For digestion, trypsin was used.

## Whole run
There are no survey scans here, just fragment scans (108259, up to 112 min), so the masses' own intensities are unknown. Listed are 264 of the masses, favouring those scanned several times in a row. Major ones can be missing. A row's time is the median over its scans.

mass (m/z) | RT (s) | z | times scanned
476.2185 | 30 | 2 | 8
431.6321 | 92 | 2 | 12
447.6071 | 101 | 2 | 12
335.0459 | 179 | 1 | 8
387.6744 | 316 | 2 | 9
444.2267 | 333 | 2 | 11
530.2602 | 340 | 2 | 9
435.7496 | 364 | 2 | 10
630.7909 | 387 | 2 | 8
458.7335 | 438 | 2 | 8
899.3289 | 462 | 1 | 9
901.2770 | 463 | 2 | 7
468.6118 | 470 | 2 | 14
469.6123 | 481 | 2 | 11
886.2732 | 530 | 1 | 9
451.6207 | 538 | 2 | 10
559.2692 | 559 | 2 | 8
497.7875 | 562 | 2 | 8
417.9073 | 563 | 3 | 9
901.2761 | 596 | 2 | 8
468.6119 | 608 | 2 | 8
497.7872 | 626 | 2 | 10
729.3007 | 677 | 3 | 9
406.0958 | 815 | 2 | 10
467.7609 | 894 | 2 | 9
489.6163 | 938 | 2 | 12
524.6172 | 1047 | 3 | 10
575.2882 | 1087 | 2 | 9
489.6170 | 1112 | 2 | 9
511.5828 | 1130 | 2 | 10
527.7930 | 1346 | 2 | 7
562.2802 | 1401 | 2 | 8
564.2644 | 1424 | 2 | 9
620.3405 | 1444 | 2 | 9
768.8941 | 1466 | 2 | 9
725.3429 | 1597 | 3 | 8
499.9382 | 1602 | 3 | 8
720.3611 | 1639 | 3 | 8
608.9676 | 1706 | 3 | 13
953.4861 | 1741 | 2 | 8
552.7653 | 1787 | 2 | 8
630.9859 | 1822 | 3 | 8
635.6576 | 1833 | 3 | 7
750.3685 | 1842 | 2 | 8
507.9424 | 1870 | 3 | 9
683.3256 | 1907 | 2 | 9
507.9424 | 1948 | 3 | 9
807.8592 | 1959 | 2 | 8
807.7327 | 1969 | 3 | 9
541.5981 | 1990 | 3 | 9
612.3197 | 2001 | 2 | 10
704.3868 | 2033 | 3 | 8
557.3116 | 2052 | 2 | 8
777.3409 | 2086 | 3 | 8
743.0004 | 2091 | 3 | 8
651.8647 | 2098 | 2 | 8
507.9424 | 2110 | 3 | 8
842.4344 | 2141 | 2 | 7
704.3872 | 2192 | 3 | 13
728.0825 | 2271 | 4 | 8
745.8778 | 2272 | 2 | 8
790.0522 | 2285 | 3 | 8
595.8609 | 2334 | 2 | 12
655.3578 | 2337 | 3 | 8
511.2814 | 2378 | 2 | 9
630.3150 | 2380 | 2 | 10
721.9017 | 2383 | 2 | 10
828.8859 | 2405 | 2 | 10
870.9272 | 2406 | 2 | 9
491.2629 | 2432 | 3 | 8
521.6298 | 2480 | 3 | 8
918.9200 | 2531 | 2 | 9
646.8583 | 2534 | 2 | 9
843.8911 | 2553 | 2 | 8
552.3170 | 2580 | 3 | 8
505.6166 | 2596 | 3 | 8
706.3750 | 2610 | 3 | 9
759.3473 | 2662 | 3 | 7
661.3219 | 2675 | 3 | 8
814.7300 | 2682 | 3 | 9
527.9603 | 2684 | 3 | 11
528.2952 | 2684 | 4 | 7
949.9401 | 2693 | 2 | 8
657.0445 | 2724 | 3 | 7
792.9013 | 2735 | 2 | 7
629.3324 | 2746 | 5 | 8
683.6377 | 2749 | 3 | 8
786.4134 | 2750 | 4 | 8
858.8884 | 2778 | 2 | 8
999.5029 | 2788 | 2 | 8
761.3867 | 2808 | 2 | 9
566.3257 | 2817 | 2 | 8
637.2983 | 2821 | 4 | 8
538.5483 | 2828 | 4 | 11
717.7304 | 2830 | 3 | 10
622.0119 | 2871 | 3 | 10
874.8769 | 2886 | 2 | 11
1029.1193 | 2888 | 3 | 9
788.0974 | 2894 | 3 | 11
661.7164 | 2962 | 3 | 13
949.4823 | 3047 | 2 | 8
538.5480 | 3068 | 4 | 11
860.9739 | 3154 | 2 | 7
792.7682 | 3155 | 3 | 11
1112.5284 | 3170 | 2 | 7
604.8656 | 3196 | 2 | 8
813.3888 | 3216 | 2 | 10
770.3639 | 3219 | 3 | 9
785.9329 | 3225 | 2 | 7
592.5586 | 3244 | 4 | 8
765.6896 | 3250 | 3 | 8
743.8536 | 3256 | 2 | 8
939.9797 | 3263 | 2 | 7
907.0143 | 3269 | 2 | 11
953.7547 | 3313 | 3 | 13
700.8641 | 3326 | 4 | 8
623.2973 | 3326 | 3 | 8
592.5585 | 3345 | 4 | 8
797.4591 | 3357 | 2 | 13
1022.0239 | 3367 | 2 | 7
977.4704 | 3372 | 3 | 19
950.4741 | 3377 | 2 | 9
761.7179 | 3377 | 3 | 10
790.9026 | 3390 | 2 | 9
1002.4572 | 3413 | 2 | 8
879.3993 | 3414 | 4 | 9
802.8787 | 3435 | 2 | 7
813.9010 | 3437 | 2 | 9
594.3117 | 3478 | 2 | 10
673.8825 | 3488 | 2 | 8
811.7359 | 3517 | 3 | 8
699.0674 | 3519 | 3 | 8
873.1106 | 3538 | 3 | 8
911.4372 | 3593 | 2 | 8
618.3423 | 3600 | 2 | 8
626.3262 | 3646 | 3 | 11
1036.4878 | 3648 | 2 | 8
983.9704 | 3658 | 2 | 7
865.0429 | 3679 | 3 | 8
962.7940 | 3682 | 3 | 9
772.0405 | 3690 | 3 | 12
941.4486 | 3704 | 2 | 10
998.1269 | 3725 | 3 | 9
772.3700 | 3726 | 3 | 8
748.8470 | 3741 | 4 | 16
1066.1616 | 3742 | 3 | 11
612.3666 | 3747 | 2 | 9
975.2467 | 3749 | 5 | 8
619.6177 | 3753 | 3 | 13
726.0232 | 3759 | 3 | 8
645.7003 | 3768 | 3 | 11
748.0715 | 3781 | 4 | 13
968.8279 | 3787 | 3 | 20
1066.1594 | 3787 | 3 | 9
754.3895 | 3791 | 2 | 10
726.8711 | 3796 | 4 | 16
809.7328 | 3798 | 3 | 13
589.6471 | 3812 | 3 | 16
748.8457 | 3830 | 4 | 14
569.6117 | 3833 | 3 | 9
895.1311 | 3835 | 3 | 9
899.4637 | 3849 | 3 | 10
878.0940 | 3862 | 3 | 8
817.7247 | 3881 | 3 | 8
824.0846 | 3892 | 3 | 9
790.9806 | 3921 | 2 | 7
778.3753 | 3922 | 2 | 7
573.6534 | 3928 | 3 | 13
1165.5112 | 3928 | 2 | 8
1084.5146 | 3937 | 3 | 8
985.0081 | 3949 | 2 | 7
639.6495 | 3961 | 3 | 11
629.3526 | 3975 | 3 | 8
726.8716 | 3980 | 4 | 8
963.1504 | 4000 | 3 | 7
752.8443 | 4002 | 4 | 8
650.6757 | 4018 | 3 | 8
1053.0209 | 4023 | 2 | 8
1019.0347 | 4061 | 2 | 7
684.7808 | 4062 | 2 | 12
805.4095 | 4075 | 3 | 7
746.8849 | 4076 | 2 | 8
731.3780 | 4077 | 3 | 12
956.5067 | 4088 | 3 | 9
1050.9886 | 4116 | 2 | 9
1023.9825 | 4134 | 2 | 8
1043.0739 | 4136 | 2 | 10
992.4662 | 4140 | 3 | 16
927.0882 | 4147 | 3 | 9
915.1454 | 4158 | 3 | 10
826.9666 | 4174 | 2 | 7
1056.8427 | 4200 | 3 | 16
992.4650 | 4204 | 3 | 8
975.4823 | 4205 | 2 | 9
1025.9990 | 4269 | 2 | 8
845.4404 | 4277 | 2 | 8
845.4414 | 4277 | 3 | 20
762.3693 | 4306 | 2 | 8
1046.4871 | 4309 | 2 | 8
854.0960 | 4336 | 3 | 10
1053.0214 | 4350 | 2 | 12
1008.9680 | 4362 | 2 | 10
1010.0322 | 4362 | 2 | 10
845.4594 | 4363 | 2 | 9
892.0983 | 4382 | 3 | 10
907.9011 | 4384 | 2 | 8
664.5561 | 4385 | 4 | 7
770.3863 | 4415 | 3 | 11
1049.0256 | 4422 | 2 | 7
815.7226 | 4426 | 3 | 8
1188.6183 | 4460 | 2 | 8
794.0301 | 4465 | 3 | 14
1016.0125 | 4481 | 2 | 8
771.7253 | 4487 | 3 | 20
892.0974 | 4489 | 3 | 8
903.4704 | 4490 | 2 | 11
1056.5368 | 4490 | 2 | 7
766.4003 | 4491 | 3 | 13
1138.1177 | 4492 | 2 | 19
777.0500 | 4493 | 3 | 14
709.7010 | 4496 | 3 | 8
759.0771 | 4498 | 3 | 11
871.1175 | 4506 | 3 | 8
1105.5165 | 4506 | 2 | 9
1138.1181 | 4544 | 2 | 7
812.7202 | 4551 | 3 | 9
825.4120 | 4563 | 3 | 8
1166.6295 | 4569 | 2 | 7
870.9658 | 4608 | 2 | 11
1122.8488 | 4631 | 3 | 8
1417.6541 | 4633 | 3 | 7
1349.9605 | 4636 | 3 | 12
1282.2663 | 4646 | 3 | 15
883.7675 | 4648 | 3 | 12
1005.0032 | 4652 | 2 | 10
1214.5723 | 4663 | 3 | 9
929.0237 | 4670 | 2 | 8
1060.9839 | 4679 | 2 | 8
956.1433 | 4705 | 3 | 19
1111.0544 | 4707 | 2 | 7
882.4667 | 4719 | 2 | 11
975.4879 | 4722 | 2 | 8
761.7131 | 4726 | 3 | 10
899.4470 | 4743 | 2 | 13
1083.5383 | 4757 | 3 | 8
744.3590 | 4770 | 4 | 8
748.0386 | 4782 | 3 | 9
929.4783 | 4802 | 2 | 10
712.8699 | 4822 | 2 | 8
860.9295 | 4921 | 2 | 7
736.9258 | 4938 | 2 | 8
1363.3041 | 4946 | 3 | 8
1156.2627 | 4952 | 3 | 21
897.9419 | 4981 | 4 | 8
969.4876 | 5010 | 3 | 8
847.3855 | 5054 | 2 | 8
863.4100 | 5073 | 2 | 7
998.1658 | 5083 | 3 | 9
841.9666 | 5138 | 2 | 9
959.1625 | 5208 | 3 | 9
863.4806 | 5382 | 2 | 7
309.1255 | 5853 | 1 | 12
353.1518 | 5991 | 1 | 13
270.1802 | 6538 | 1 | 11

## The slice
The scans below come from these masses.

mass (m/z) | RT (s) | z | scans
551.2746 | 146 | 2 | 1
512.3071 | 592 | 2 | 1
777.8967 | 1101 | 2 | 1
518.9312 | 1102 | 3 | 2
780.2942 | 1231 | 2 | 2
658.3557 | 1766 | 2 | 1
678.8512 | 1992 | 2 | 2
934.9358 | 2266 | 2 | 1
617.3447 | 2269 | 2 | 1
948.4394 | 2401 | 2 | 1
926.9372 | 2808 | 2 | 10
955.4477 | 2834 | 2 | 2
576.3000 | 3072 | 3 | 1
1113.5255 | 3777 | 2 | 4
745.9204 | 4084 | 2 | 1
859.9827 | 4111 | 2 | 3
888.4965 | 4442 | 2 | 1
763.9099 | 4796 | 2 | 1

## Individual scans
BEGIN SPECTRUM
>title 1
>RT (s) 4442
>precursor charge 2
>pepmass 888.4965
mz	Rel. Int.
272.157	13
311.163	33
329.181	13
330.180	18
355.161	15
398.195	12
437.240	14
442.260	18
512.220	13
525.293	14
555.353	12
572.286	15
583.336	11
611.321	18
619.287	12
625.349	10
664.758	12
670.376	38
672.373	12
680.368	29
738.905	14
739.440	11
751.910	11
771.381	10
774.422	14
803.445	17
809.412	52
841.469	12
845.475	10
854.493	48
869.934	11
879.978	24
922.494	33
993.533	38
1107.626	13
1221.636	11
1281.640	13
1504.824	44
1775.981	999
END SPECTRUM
Ion assignments:
272.157 → b2
311.163 → b3-H2O
329.181 → b3
437.240 → y3
442.260 → b4
555.353 → b5
611.321 → y10^2+
670.376 → b6
680.368 → y5
751.910 → b13^2+
803.445 → y14^2+
809.412 → y6
854.493 → b8
879.978 → precursor-NH3^2+
922.494 → y7
993.533 → y8
1221.636 → y10
1504.824 → y13
1775.981 → precursor
Interpretation: (+57.02)-LTGLLDLALEKDYVR
Estimated confidence: 0.90

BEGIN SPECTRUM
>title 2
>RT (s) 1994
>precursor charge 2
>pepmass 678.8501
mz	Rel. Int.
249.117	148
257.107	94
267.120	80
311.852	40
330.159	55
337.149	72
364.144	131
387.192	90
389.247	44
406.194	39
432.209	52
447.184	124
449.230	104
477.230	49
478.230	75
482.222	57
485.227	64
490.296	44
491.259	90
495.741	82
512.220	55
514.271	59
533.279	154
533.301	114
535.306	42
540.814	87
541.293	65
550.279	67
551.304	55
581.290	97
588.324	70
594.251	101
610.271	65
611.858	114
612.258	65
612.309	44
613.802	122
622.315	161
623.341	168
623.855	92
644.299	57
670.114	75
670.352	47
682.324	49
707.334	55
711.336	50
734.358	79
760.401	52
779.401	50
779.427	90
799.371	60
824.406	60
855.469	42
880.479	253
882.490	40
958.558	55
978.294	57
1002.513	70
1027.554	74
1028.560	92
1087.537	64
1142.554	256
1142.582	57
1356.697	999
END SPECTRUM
Ion assignments:
330.159 → b3
477.230 → b4
514.271 → y8^2+
533.301 → y4
613.802 → y10-NH3^2+
622.315 → y10^2+
670.352 → precursor-NH3^2+
707.334 → b6-H2O
779.427 → y6
824.406 → b7
880.479 → y7
1027.554 → y8
1028.560 → y8 isotope
1142.582 → y9
1356.697 → precursor
Interpretation: LTDFTFVEEKK
Estimated confidence: 0.99

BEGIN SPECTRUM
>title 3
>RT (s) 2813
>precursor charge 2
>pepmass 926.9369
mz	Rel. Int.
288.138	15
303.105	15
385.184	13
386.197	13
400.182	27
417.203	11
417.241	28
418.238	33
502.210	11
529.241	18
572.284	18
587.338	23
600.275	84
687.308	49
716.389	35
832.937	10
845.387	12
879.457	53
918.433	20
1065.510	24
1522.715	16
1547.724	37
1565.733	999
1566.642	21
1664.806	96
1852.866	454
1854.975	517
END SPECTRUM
Ion assignments:
288.138 → b3
385.184 → b4
400.182 → PSGAS internal
417.241 → y3
529.241 → b6
572.284 → a7
587.338 → y5
600.275 → b7
687.308 → b8
716.389 → y6
845.387 → b10
879.457 → y7
918.433 → precursor-NH3^2+
1065.510 → y9
1547.724 → y15-H2O
1565.733 → y15
1664.806 → y16
1852.866 → precursor
Interpretation: GMVPSGASTGEYEAVELR
Estimated confidence: 0.99

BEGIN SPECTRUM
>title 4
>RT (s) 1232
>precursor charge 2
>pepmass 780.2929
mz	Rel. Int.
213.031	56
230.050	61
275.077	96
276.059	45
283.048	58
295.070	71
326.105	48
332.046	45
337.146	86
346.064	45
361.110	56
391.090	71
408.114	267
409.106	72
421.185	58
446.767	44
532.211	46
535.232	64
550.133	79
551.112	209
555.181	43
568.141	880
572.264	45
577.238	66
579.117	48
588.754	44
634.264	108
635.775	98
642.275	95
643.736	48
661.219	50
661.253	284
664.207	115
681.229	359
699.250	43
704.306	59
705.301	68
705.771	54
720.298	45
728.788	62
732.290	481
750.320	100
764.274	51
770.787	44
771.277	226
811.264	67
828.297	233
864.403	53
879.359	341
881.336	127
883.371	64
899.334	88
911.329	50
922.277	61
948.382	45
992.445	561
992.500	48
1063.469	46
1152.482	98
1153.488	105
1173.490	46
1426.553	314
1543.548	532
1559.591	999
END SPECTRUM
Ion assignments:
275.077 → C(+57.02)N internal
276.059 → y2-H2O
391.090 → y3-NH3
408.114 → y3
421.185 → FIC(+57.02) internal
532.211 → b4
535.232 → FIC(+57.02)N internal
550.133 → y4-H2O
551.112 → y4-NH3
568.141 → y4
661.253 → b5
664.207 → y5-NH3
681.229 → y5
732.290 → b6
771.277 → precursor-H2O^2+
811.264 → y6-NH3
828.297 → y6
879.359 → b7
881.336 → y7-H2O
899.334 → y7
992.445 → b8
1152.482 → b9
1153.488 → b9 isotope
1426.553 → b11
1559.591 → precursor
Interpretation: NKEC(+57.02)EAFIC(+57.02)NC(+57.02)D
Estimated confidence: 0.99

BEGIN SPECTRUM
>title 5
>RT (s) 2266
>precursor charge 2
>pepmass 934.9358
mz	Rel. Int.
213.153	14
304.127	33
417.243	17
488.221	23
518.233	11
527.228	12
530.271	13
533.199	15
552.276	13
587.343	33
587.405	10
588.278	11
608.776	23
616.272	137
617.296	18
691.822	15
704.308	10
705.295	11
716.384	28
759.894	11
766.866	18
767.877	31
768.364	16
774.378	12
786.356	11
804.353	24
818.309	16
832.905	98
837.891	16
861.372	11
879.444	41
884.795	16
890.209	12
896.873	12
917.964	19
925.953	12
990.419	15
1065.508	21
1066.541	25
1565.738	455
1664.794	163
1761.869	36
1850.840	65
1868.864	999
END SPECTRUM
Compared with scan 3, this peptide measures about 16.00 Da heavier. The peaks in common include that scan's y3, y5, y6, y7, y9, y15 and y16. Shifted by that mass: that scan's b3 to 304.127, b7 to 616.272, b10 to 861.372.
Ion assignments:
304.127 → b3
417.243 → y3
488.221 → b5
527.228 → b6-H2O
552.276 → b7-CH4SO
587.343 → y5
588.278 → a7
616.272 → b7
716.384 → y6
774.378 → y15-H2O^2+
786.356 → b9-H2O
804.353 → b9
832.905 → y16^2+
861.372 → b10
879.444 → y7
990.419 → b11
1065.508 → y9
1565.738 → y15
1664.794 → y16
1868.864 → precursor
Interpretation: GM(+15.99)VPSGASTGEYEAVELR
Estimated confidence: 0.99

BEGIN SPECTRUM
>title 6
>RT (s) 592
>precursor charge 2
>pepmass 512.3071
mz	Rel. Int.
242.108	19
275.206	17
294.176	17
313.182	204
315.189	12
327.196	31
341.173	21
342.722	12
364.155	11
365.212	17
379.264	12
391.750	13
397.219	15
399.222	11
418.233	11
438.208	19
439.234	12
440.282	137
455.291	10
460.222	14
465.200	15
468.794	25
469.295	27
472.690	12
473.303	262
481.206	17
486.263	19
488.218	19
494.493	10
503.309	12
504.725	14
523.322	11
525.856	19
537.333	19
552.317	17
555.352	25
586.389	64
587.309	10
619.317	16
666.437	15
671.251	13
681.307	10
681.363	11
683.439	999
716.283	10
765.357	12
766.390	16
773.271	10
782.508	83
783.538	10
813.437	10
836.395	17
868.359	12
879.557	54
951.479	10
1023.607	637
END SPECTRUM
Ion assignments:
242.108 → b3
275.206 → y2
294.176 → PVP internal
440.282 → y8^2+
455.291 → y4-H2O
468.794 → y9^2+
469.295 → y9^2+ isotope
473.303 → y4
503.309 → precursor-H2O^2+
537.333 → PLPTK internal
586.389 → y5
683.439 → y6
782.508 → y7
879.557 → y8
1023.607 → precursor
Interpretation: SGPVPLPTKK
Estimated confidence: 0.99

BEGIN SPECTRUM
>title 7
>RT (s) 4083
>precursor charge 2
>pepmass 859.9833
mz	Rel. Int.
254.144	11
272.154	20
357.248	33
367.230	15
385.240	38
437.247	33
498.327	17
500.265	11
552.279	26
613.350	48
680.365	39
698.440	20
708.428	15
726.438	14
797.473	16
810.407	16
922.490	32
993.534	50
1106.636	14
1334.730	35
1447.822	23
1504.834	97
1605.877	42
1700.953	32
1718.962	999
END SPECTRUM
Compared with scan 1, the neutral mass is about 57.03 Da lighter. Shared peaks include scan 1's y3, y5, y7, y8 and y13. Moved by the same mass: scan 1's b4 to 385.240, b5 to 498.327, b6 to 613.350, b8 to 797.473.
Ion assignments:
357.248 → a4
367.230 → b4-H2O
385.240 → b4
437.247 → y3
498.327 → b5
552.279 → y4
613.350 → b6
680.365 → y5
698.440 → a7
708.428 → b7-H2O
726.438 → b7
797.473 → b8
922.490 → y7
993.534 → y8
1106.636 → y9
1334.730 → y11
1447.822 → y12
1504.834 → y13
1605.877 → y14
1718.962 → precursor
Interpretation: LTGLLDLALEKDYVR
Estimated confidence: 0.99

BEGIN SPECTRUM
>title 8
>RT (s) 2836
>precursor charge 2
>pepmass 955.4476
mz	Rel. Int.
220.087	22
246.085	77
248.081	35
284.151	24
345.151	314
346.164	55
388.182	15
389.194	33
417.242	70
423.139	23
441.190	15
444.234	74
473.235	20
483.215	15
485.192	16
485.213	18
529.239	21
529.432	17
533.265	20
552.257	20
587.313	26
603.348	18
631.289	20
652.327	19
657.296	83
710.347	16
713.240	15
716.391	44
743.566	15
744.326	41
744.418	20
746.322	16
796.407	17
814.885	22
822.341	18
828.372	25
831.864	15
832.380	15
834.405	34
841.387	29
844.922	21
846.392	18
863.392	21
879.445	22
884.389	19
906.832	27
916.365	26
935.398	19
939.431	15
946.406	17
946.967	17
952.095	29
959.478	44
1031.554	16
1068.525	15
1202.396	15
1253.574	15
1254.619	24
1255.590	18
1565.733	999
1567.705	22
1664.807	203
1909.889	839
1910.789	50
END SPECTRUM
Against scan 3, this peptide measures about 57.02 Da heavier. Recurring here: that scan's y3, y6, y7, y15 and y16. Shifted by that mass: that scan's b3 to 345.151, b7 to 657.296, b8 to 744.326.
Ion assignments:
246.085 → b2
345.151 → b3
417.242 → y3
529.239 → b5
533.265 → y9^2+
657.296 → b7
716.391 → y6
744.326 → b8
879.445 → y7
884.389 → b10-H2O
1253.574 → y11
1565.733 → y15
1664.807 → y16
1909.889 → precursor
Interpretation: (+57.02)-GMVPSGASTGEYEAVELR
Estimated confidence: 0.75

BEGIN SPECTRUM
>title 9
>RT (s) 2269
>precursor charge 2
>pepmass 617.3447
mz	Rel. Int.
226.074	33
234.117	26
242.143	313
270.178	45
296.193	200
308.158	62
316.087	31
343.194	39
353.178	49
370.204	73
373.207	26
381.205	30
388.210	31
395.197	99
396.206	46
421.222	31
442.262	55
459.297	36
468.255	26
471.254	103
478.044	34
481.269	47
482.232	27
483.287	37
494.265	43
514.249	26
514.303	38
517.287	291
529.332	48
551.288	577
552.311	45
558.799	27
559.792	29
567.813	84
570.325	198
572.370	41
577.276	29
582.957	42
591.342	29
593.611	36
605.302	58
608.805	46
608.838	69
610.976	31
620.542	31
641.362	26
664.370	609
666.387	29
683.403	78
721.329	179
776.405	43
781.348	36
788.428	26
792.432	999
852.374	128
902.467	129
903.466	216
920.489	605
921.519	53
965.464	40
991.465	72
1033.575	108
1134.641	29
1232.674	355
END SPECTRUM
Ion assignments:
270.178 → IGV internal
296.193 → b3-H2O
343.194 → TIQ internal
370.204 → IQQ internal
388.210 → y7-NH3^2+
395.197 → y3
442.262 → b4
471.254 → TIQQ internal
483.287 → IQQI internal
494.265 → y4
517.287 → y9^2+
551.288 → y5
552.311 → b5-H2O
558.799 → y10-H2O^2+
567.813 → y10^2+
570.325 → b5
608.838 → precursor-NH3^2+
664.370 → y6
666.387 → b6-NH3
683.403 → b6
792.432 → y7
903.466 → y8-NH3
920.489 → y8
1033.575 → y9
1134.641 → y10
Interpretation: VTIQQIGVGYR
Estimated confidence: 0.99

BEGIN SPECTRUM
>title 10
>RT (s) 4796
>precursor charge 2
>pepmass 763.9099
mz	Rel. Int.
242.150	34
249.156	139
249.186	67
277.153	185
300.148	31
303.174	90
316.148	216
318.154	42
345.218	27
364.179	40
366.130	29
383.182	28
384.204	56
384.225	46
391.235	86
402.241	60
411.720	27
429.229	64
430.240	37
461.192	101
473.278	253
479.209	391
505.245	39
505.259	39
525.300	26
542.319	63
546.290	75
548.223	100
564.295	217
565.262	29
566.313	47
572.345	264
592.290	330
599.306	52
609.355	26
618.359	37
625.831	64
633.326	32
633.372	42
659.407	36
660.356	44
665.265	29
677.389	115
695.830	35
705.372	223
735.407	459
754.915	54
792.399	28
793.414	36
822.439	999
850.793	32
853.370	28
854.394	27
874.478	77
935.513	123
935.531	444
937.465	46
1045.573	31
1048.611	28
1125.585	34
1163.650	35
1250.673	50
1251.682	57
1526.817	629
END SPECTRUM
Ion assignments:
249.156 → a2
277.153 → b2
303.174 → y3
316.148 → LSD internal
364.179 → b3
402.241 → y4
411.720 → y8^2+
429.229 → LSDL internal
461.192 → b4-H2O
473.278 → y5
479.209 → b4
564.295 → a5
572.345 → y6
592.290 → b5
625.831 → y12^2+
705.372 → b6
735.407 → y7
754.915 → precursor-H2O^2+
792.399 → b7
822.439 → y8
935.531 → y9
937.465 → b8-H2O
1048.611 → y10
1125.585 → b10
1163.650 → y11
1250.673 → y12
1251.682 → y12 isotope
Interpretation: YLSDLLSYVAVGAR
Estimated confidence: 0.99

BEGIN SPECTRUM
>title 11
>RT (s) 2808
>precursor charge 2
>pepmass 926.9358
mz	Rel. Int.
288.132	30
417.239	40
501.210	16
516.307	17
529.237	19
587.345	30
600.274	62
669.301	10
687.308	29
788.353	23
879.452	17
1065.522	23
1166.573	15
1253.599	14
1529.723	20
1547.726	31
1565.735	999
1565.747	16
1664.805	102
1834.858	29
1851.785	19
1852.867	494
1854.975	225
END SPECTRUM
Same precursor as scan 3 and at about the same time. Recurring here: scan 3's b7, b8, y3, y5, y7, y9, y15 and y16.
Ion assignments:
288.132 → b3
417.239 → y3
516.307 → y4
529.237 → b6
587.345 → y5
600.274 → b7
669.301 → b8-H2O
687.308 → b8
788.353 → b9
879.452 → y7
1065.522 → y9
1166.573 → y10
1253.599 → y11
1547.726 → y15-H2O
1565.747 → y15
1664.805 → y16
1852.867 → precursor
Interpretation: GMVPSGASTGEYEAVELR
Estimated confidence: 0.99

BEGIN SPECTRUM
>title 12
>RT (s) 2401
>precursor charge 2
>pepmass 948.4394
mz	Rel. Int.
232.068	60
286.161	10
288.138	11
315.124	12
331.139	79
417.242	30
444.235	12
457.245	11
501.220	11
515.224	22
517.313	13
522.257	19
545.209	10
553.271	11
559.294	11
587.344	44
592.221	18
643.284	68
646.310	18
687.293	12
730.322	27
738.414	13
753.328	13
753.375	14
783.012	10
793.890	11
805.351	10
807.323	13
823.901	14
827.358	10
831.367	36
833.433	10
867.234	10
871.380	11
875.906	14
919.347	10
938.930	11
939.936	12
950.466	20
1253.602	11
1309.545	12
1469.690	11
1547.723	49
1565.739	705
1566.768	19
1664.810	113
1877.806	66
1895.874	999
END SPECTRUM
Ion assignments:
331.139 → b3
417.242 → y3
515.224 → b5
587.344 → y5
643.284 → b7
730.322 → b8
823.901 → y16-H2O^2+
831.367 → b9
939.936 → precursor-NH3^2+
1253.602 → y11
1309.545 → b13
1547.723 → y15-H2O
1565.739 → y15
1664.810 → y16
1895.874 → precursor
Interpretation: (+43.01)-GMVPSGASTGEYEAVELR
Estimated confidence: 0.40

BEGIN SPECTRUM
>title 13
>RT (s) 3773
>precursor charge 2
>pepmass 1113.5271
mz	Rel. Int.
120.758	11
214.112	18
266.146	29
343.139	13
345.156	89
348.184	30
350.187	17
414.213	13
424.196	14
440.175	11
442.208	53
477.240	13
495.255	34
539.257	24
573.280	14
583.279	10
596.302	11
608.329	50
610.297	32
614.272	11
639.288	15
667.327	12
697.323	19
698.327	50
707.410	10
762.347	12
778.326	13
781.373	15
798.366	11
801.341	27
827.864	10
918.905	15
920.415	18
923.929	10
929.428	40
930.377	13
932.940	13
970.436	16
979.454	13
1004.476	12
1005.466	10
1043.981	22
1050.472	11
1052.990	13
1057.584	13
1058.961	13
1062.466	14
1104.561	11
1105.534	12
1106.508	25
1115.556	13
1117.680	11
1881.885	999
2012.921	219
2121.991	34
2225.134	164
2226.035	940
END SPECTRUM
Ion assignments:
266.146 → PPA internal
345.156 → b3
348.184 → y4
414.213 → a4
424.196 → b4-H2O
442.208 → b4
477.240 → y5-H2O
495.255 → y5
539.257 → b5
608.329 → y6
610.297 → b6
697.323 → b7
707.410 → y7
798.366 → b8
929.428 → b9
932.940 → y19-NH3^2+
1881.885 → y19
2012.921 → y20
2226.035 → precursor
Interpretation: NVMPPASTMSETGTDVLFGSGK
Estimated confidence: 0.99

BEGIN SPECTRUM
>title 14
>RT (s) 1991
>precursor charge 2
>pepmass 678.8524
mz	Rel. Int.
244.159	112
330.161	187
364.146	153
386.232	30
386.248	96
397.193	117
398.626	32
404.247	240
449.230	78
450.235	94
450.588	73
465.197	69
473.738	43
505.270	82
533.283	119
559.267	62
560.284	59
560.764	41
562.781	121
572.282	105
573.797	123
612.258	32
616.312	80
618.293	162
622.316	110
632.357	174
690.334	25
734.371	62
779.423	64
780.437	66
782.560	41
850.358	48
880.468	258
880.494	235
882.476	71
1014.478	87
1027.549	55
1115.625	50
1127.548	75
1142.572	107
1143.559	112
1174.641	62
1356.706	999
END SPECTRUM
The same precursor as scan 2 and at about the same time. Recurring here: scan 2's b3, y6, y7, y8, y9 and y10^2+.
Ion assignments:
330.161 → b3
364.146 → TDF internal
386.232 → y3-H2O
404.247 → y3
465.197 → TDFT internal
505.270 → y8-H2O^2+
533.283 → y4
562.781 → y9-H2O^2+
622.316 → y10^2+
632.357 → y5
779.423 → y6
880.468 → y7
1027.549 → y8
1142.572 → y9
Interpretation: LTDFTFVEEKK
Estimated confidence: 0.99

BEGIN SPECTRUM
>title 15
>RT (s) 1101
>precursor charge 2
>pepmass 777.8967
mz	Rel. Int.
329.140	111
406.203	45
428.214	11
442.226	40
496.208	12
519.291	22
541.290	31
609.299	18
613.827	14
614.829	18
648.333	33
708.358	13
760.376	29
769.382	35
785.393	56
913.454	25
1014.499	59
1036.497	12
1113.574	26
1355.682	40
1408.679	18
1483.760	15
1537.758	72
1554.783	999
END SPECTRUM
Ion assignments:
329.140 → b3
406.203 → y3
442.226 → b4
496.208 → TQHE internal
519.291 → y4
541.290 → b5
613.827 → y10^2+
648.333 → y5
769.382 → precursor-NH3^2+
785.393 → y6
913.454 → y7
1014.499 → y8
1036.497 → b9
1113.574 → y9
1355.682 → y11
1408.679 → b12
1483.760 → y12
1554.783 → precursor
Interpretation: AQELVTQHEIMQK
Estimated confidence: 0.99

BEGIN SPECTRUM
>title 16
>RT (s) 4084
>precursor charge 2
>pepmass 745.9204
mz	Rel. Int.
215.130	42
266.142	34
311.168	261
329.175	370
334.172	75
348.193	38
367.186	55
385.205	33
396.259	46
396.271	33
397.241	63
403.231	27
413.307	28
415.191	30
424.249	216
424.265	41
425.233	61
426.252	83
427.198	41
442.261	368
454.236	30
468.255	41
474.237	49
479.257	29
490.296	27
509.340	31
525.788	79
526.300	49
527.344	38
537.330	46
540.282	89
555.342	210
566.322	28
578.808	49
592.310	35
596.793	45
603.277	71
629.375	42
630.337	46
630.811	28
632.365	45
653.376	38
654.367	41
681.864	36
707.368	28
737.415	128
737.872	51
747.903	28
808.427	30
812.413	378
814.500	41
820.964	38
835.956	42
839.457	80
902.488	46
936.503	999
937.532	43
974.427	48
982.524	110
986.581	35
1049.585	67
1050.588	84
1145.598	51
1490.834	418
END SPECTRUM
Ion assignments:
311.168 → b3-H2O
424.249 → b4-H2O
425.233 → b4-NH3
442.261 → b4
479.257 → IDHI internal
537.330 → b5-H2O
540.282 → y4
555.342 → b5
632.365 → y10^2+
653.376 → y5
737.415 → precursor-NH3^2+
839.457 → y6
936.503 → y7
1049.585 → y8
1050.588 → y8 isotope
1490.834 → precursor
Interpretation: LNTLLPWIDHIR
Estimated confidence: 0.90

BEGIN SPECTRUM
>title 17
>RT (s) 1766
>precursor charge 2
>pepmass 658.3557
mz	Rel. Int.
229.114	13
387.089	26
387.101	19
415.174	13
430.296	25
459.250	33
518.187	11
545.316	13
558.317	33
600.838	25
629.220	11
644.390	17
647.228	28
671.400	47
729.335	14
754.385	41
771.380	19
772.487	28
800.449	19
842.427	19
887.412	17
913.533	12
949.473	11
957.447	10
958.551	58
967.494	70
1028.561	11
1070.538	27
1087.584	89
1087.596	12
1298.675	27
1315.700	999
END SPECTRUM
Ion assignments:
229.114 → b2
415.174 → b4
430.296 → y4
545.316 → y5
600.838 → y11^2+
644.390 → y6
771.380 → b7
772.487 → y7
957.447 → b9
958.551 → y9
1070.538 → b10
1087.596 → y10
1315.700 → precursor
Interpretation: DIEGEKVDALVK
Estimated confidence: 0.90

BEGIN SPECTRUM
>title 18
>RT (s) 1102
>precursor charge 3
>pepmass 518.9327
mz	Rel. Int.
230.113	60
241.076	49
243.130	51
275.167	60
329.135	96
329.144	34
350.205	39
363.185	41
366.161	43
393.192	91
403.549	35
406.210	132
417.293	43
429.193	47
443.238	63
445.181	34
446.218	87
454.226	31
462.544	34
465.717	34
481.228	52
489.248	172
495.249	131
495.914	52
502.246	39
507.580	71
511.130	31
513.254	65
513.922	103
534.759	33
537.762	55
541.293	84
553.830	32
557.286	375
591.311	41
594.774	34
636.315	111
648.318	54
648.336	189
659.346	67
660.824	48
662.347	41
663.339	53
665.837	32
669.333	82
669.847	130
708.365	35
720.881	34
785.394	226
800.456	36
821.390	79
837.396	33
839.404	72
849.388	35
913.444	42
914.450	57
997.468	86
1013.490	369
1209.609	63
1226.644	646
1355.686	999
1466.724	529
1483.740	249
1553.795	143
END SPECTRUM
Same neutral mass as scan 15, in a different charge state and at about the same time. Shared peaks include that scan's b3, b5, y3, y5, y6, y7, y11 and y12.
Ion assignments:
230.113 → TQ internal
243.130 → EL internal
275.167 → y2
329.144 → b3
393.192 → y6^2+
406.210 → y3
454.226 → b8^2+
495.249 → y12^3+
513.254 → precursor-NH3^3+
541.293 → b5
557.286 → y9^2+
648.336 → y5
669.333 → y11-H2O^2+
669.847 → y11-NH3^2+
785.394 → y6
913.444 → y7
997.468 → y8-NH3
1209.609 → y10-NH3
1226.644 → y10
1355.686 → y11
1466.724 → y12-NH3
1483.740 → y12
Interpretation: AQELVTQHEIMQK
Estimated confidence: 0.99

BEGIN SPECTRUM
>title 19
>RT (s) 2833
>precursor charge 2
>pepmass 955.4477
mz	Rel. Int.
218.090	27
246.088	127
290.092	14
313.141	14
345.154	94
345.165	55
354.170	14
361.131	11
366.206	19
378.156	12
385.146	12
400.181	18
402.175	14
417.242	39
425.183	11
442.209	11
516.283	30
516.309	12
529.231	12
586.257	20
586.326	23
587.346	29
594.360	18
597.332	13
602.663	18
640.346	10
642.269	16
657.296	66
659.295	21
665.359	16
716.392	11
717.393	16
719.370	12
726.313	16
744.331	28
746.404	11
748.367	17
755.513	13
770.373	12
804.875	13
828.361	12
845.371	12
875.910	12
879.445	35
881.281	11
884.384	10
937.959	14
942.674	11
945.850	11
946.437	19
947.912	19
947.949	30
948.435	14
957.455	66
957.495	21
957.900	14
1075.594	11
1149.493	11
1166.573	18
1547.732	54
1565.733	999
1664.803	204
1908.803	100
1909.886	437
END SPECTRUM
Compared with scan 3, the neutral mass is about 57.02 Da heavier. Shared peaks include that scan's y3, y5, y6, y7, y15 and y16. Shifted by that mass: that scan's b3 to 345.154, b4 to 442.209, b6 to 586.257, b7 to 657.296, b8 to 744.331.
Ion assignments:
218.090 → a2
246.088 → b2
345.154 → b3
400.181 → PSGAS internal
417.242 → y3
442.209 → b4
516.309 → y4
529.231 → b5
586.257 → b6
587.346 → y5
657.296 → b7
716.392 → y6
726.313 → b8-H2O
744.331 → b8
845.371 → b9
879.445 → y7
884.384 → b10-H2O
946.437 → precursor-H2O^2+
1166.573 → y10
1547.732 → y15-H2O
1565.733 → y15
1664.803 → y16
1909.886 → precursor
Interpretation: (+57.02)-GMVPSGASTGEYEAVELR
Estimated confidence: 0.75

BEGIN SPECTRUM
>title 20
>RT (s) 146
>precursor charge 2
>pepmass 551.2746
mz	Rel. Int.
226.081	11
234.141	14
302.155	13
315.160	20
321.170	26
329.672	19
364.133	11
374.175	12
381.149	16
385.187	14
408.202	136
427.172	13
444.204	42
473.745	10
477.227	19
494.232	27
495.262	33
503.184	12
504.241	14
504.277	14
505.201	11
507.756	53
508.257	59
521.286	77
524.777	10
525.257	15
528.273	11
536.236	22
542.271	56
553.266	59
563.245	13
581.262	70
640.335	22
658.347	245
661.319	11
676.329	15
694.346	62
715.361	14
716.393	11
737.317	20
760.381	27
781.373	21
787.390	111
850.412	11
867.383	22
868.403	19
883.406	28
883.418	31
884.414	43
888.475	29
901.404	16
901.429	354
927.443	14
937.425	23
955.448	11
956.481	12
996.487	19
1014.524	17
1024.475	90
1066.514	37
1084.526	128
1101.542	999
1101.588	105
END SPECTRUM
Ion assignments:
234.141 → y2
315.160 → b3
321.170 → y6-NH3^2+
329.672 → y6^2+
381.149 → NEH internal
385.187 → y7-H2O^2+
408.202 → y4
427.172 → b4-NH3
444.204 → b4
494.232 → LNEH internal
507.756 → y9^2+
508.257 → y9^2+ isotope
521.286 → y5
542.271 → precursor-H2O^2+
553.266 → a5
563.245 → b5-H2O
581.262 → b5
640.335 → y6-H2O
658.347 → y6
676.329 → b6-H2O
694.346 → b6
781.373 → b7
787.390 → y7
850.412 → b8-H2O
868.403 → b8
883.418 → y8-H2O
884.414 → y8-NH3
901.429 → y8
927.443 → a9
937.425 → b9-H2O
955.448 → b9
996.487 → y9-H2O
1014.524 → y9
1101.542 → precursor
Interpretation: SLNEHLSSSK
Estimated confidence: 0.99

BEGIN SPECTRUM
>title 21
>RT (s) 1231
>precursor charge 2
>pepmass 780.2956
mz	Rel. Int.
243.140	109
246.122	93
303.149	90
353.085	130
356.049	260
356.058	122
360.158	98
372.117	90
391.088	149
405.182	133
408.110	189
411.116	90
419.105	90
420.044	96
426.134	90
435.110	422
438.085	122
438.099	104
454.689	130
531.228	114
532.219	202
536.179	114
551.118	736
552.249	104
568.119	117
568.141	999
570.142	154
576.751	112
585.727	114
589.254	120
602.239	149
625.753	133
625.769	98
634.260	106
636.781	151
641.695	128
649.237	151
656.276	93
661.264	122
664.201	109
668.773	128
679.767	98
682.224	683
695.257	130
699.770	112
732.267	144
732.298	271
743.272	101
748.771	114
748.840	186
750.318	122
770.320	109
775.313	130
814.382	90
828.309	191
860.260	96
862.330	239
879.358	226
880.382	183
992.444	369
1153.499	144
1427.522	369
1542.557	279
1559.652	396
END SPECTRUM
Same precursor as scan 4 and at about the same time. The peaks in common include scan 4's b4, b5, b6, b7, b8, y4 and y6.
Ion assignments:
391.088 → y3-NH3
435.110 → C(+57.02)NC(+57.02) internal
532.219 → b4
551.118 → y4-NH3
568.141 → y4
576.751 → b9^2+
661.264 → b5
664.201 → y5-NH3
732.298 → b6
828.309 → y6
862.330 → b7-NH3
879.358 → b7
992.444 → b8
1427.522 → y11-H2O
Interpretation: NKEC(+57.02)EAFIC(+57.02)NC(+57.02)D
Estimated confidence: 0.99

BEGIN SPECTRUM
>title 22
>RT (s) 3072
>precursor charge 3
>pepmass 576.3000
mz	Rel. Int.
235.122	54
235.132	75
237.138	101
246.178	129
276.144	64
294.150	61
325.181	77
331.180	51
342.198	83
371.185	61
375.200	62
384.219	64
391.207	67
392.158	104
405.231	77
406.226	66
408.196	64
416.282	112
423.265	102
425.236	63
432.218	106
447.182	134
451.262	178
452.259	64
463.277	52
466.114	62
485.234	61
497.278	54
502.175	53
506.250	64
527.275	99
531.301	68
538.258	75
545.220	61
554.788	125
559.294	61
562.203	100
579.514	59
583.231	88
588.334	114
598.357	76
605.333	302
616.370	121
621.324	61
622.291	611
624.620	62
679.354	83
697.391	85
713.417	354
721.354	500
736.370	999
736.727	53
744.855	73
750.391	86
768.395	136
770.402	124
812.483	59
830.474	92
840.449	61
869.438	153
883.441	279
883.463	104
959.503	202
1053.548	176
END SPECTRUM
Ion assignments:
246.178 → y2
416.282 → y4
423.265 → a4
451.262 → b4
598.357 → y6-H2O
605.333 → b6
616.370 → y6
750.391 → b7-H2O
768.395 → b7
959.503 → y9
Interpretation: HVTIPGYEDVEAGIVK
Estimated confidence: 0.99

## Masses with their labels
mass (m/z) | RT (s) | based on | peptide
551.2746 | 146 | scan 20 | SLNEHLSSSK
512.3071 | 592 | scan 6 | SGPVPLPTKK
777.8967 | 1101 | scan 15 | AQELVTQHEIMQK
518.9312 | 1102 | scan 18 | AQELVTQHEIMQK
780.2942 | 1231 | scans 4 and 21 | NKEC(+57.02)EAFIC(+57.02)NC(+57.02)D
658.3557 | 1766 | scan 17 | DIEGEKVDALVK
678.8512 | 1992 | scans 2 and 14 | LTDFTFVEEKK
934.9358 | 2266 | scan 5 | GM(+15.99)VPSGASTGEYEAVELR
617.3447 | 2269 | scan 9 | VTIQQIGVGYR
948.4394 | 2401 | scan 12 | (+43.01)-GMVPSGASTGEYEAVELR (only a guess)
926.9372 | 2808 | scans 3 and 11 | GMVPSGASTGEYEAVELR
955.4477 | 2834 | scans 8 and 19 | (+57.02)-GMVPSGASTGEYEAVELR (uncertain)
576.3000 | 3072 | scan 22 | HVTIPGYEDVEAGIVK
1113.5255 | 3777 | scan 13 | NVMPPASTMSETGTDVLFGSGK
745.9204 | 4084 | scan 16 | LNTLLPWIDHIR
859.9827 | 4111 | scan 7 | LTGLLDLALEKDYVR
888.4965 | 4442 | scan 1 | (+57.02)-LTGLLDLALEKDYVR
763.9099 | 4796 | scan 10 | YLSDLLSYVAVGAR